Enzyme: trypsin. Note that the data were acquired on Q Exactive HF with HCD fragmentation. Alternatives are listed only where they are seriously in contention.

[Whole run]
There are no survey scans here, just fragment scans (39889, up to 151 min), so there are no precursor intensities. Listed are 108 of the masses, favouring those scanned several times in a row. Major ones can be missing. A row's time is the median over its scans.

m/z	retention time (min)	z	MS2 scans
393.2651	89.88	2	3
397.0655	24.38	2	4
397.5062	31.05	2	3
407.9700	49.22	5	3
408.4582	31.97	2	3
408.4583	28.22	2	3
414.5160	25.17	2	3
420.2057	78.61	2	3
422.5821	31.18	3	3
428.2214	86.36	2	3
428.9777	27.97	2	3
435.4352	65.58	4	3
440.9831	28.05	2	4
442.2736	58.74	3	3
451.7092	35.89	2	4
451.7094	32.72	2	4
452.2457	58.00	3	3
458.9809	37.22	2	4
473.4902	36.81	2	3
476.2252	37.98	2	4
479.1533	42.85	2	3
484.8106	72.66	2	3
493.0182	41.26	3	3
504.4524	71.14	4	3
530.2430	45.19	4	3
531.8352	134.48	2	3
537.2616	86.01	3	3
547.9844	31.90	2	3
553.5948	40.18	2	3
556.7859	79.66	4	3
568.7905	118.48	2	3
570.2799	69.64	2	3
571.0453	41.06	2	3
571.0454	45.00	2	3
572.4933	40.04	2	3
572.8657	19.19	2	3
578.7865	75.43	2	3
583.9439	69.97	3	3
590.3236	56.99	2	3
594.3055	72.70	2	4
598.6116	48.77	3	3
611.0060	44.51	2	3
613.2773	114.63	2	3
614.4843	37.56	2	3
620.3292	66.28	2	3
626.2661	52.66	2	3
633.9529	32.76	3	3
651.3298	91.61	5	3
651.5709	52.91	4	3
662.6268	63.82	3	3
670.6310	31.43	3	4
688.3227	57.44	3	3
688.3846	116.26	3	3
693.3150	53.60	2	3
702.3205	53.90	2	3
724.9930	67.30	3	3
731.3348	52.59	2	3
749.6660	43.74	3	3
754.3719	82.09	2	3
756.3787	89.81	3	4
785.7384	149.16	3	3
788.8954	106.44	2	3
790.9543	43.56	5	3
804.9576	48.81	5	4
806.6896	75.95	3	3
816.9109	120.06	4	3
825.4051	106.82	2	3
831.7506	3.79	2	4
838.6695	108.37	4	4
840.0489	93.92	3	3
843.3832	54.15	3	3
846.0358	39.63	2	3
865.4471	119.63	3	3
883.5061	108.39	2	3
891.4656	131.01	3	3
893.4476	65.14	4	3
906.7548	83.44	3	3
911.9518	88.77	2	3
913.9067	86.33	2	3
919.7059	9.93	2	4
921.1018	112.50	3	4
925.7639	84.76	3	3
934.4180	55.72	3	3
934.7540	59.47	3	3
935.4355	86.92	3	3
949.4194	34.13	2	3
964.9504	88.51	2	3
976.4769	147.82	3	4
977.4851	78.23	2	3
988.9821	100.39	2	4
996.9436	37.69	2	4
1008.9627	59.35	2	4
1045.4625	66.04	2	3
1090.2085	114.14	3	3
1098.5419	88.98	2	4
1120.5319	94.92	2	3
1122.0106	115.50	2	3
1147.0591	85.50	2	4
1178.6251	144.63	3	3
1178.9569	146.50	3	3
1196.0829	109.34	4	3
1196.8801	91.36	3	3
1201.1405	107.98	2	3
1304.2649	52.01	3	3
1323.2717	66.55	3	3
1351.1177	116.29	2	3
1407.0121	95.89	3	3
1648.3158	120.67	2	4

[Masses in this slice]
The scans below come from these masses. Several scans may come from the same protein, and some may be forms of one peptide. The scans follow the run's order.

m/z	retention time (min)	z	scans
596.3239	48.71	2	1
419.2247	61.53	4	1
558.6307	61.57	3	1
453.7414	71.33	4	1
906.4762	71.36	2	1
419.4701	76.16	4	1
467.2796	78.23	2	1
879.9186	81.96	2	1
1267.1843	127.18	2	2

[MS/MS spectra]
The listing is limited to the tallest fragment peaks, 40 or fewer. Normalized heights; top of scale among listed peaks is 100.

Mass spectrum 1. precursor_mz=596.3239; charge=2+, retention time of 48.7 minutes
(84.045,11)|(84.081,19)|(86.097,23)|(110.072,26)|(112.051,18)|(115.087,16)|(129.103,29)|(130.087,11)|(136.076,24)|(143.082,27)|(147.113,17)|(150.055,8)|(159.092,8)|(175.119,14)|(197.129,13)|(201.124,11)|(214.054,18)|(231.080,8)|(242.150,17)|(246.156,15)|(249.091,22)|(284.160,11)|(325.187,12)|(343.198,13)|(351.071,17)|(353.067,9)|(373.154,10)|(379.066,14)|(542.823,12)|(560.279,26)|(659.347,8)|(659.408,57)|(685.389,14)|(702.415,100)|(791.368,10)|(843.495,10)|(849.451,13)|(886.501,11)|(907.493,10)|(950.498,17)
Peptide: AAVTM[Oxidation]PSSK[Carbamyl]LK (highly likely)
Fragment matches:
84.081,immonium K-NH3
86.097,immonium L/I
115.087,a2
129.103,y1-H2O
130.087,y1-NH3
143.082,b2
147.113,y1
242.150,b3
325.187,b4-H2O
343.198,b4
685.389,y6-NH3
702.415,y6
849.451,y7
886.501,y8-CH4SO
950.498,y8

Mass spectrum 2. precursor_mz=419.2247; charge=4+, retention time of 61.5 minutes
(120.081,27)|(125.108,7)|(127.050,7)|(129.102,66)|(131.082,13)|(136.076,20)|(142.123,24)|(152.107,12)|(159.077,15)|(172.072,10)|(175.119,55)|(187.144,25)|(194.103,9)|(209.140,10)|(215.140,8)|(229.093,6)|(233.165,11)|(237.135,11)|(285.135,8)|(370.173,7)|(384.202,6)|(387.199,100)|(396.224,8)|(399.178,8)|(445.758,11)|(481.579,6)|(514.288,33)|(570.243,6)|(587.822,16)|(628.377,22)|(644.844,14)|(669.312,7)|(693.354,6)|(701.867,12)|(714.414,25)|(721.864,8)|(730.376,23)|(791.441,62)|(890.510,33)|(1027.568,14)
Peptide: LTGNNFHVYLKPDR (almost certain)
Fragment matches:
120.081,immonium F
131.082,internal-TG-CO
136.076,immonium Y
159.077,internal-TG
172.072,internal-GN
175.119,y1
187.144,a2
194.103,y3^2+
209.140,internal-HV-CO
215.140,b2
229.093,internal-NN
237.135,internal-HV
285.135,internal-FH
370.173,y3-NH3
384.202,internal-FHV
387.199,y3
396.224,y6^2+
399.178,internal-NFH
445.758,y7^2+
514.288,y8^2+
587.822,y9^2+
628.377,y5
644.844,y10^2+
693.354,y11-NH3^2+
701.867,y11^2+
721.864,y12-NH3^2+
730.376,y12^2+
791.441,y6
890.510,y7
1027.568,y8

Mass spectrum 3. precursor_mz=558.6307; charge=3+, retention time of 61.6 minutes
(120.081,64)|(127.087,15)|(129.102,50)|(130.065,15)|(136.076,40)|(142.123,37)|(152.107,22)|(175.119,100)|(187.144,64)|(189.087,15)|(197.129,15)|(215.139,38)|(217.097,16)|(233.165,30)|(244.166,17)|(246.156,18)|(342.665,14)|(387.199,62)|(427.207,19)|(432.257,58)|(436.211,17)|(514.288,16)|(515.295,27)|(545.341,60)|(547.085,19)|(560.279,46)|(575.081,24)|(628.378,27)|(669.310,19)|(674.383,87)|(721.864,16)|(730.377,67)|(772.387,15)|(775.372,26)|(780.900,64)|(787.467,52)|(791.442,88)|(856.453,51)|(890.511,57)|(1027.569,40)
Same neutral mass as scan 2, at another charge and at about the same time. Shared peaks include that scan's y1, y3, y5, y6, y7, y8, y8^2+ and y12^2+.
Peptide: LTGNNFHVYLKPDR (almost certain)
Fragment matches:
120.081,immonium F
136.076,immonium Y
175.119,y1
187.144,a2
197.129,b2-H2O
215.139,b2
244.166,a3
387.199,y3
514.288,y8^2+
515.295,y4
628.378,y5
721.864,y12-NH3^2+
730.377,y12^2+
772.387,y13-NH3^2+
780.900,y13^2+
791.442,y6
890.511,y7
1027.569,y8

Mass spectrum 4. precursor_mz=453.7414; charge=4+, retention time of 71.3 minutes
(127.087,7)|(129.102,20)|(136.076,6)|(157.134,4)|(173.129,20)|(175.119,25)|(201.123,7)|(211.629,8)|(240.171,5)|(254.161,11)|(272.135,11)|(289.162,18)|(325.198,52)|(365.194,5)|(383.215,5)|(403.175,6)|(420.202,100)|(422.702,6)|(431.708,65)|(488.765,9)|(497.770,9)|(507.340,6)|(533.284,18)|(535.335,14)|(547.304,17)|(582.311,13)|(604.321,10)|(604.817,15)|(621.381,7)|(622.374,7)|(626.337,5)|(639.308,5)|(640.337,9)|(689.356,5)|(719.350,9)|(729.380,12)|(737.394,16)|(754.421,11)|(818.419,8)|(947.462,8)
Peptide: RPAPISDKEVDAIMNR (almost certain)
Fragment matches:
173.129,internal-IS-CO
175.119,y1
201.123,internal-IS
211.629,b4^2+
254.161,b2
272.135,y2-NH3
289.162,y2
325.198,b3
403.175,y3-NH3
420.202,y3
488.765,b9-H2O^2+
497.770,b9^2+
507.340,a5
533.284,y4
535.335,b5
547.304,b10^2+
604.321,y5
604.817,b11^2+
639.308,y11^2+
640.337,b12^2+
719.350,y6
737.394,b7
818.419,y7
947.462,y8

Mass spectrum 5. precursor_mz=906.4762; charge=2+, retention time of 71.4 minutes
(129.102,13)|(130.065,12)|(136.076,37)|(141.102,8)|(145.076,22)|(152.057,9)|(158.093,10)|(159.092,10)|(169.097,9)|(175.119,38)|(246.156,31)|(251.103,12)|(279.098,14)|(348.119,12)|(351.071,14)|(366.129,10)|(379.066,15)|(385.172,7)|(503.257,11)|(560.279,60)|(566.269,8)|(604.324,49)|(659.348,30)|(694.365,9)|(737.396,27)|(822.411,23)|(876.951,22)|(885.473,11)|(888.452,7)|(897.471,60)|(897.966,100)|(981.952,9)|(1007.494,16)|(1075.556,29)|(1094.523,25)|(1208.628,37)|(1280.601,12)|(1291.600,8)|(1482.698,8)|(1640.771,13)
The same neutral mass as scan 4, in a different charge state and at about the same time. Shared peaks include that scan's b7, y1 and y5.
Peptide: RPAPISDKEVDAIMNR (about even)
Fragment matches:
141.102,internal-PA-CO
158.093,y1-NH3
169.097,internal-PA
175.119,y1
604.324,y5
737.396,b7
897.471,prec-H2O^2+
897.966,prec-NH3^2+
1075.556,y9
1208.628,b11

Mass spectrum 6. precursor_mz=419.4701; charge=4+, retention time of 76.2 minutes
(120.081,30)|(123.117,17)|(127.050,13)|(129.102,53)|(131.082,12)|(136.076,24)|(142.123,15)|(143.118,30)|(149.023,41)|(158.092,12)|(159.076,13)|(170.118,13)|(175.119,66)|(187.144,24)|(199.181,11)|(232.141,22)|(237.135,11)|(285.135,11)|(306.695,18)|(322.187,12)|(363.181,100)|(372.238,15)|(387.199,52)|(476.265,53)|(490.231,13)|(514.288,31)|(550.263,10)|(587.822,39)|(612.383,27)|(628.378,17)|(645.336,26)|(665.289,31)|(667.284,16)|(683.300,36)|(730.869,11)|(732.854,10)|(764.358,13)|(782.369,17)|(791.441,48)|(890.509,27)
Compared with scan 3, the neutral mass is about 0.98 Da heavier. Shared peaks include that scan's y1, y3, y5, y6, y7 and y8^2+. Moved by the same mass, divided by the ion's charge: scan 3's y12^2+ to 730.869.
Peptide: LTGNN[Deamidated]FHVYLKPDR (highly likely); LTGN[Deamidated]NFHVYLKPDR (less likely)
Localization is not certain.
Fragment matches under the best match:
120.081,immonium F
136.076,immonium Y
158.092,y1-NH3
175.119,y1
187.144,a2
387.199,y3
514.288,y8^2+
587.822,y9^2+
628.378,y5
645.336,y10^2+
730.869,y12^2+
791.441,y6
890.509,y7

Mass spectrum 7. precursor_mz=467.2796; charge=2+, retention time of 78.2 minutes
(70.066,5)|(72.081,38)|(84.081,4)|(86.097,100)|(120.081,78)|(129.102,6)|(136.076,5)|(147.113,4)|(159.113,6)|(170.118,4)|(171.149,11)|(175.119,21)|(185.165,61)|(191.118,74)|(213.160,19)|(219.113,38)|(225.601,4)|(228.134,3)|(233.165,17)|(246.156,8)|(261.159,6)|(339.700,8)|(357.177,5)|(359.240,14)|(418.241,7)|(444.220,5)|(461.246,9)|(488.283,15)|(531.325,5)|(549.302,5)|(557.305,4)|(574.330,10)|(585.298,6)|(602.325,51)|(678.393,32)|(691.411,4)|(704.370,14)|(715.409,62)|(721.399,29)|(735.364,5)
Peptide: LVFLK[Carbamyl]DR (highly likely)
Fragment matches:
72.081,immonium V
86.097,immonium L/I
120.081,immonium F
175.119,y1
185.165,a2
213.160,b2
233.165,internal-FL-CO
261.159,internal-FL
444.220,y3-NH3
461.246,y3
531.325,internal-VFLK[Carbamyl]
557.305,y4-NH3
574.330,y4
704.370,y5-NH3
721.399,y5

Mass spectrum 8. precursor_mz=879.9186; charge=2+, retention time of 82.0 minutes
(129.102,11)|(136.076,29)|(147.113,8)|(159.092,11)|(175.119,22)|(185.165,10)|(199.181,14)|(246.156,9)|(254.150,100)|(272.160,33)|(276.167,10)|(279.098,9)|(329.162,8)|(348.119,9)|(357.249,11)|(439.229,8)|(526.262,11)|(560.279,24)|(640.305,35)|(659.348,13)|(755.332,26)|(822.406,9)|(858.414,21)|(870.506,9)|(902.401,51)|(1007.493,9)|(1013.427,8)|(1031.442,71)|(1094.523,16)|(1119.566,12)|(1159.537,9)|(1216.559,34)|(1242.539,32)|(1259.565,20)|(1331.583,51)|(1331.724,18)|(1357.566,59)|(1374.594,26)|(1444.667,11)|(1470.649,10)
Peptide: GTLIDGK[Carbamyl]EFDNSYTR (highly likely)
Fragment matches:
136.076,immonium Y
175.119,y1
254.150,b3-H2O
272.160,b3
276.167,y2
439.229,y3
526.262,y4
640.305,y5
755.332,y6
902.401,y7
1013.427,y8-H2O
1031.442,y8
1216.559,b11-NH3
1242.539,y10-NH3
1259.565,y10
1357.566,y11-NH3
1374.594,y11
1470.649,y12-NH3

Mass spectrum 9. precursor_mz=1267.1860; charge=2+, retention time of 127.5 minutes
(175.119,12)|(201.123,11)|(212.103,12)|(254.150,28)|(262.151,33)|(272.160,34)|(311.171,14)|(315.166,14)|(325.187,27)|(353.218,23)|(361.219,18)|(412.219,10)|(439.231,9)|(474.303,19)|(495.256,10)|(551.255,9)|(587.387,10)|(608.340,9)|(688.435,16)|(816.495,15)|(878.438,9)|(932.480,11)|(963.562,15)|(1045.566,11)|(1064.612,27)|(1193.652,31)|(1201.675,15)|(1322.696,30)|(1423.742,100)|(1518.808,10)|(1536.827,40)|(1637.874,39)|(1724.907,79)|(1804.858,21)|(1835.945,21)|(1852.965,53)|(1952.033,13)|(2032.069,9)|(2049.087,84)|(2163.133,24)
Peptide: GVTVQPVQSTITEETFQTLLVSR (highly likely)
Fragment matches:
175.119,y1
201.123,internal-VT
262.151,y2
315.166,internal-VQS
325.187,internal-VQP
361.219,y3
412.219,internal-PVQS
474.303,y4
587.387,y5
688.435,y6
816.495,y7
963.562,y8
1064.612,y9
1193.652,y10
1322.696,y11
1423.742,y12
1518.808,y13-H2O
1536.827,y13
1637.874,y14
1724.907,y15
1835.945,y16-NH3
1852.965,y16
1952.033,y17
2032.069,y18-NH3
2049.087,y18

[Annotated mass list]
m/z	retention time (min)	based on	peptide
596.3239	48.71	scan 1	AAVTM[Oxidation]PSSK[Carbamyl]LK
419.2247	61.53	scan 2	LTGNNFHVYLKPDR
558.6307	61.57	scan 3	LTGNNFHVYLKPDR
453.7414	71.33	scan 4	RPAPISDKEVDAIMNR
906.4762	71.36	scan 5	RPAPISDKEVDAIMNR (uncertain)
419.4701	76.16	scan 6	LTGNN[Deamidated]FHVYLKPDR (site uncertain)
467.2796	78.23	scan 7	LVFLK[Carbamyl]DR
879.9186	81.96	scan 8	GTLIDGK[Carbamyl]EFDNSYTR
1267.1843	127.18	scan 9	GVTVQPVQSTITEETFQTLLVSR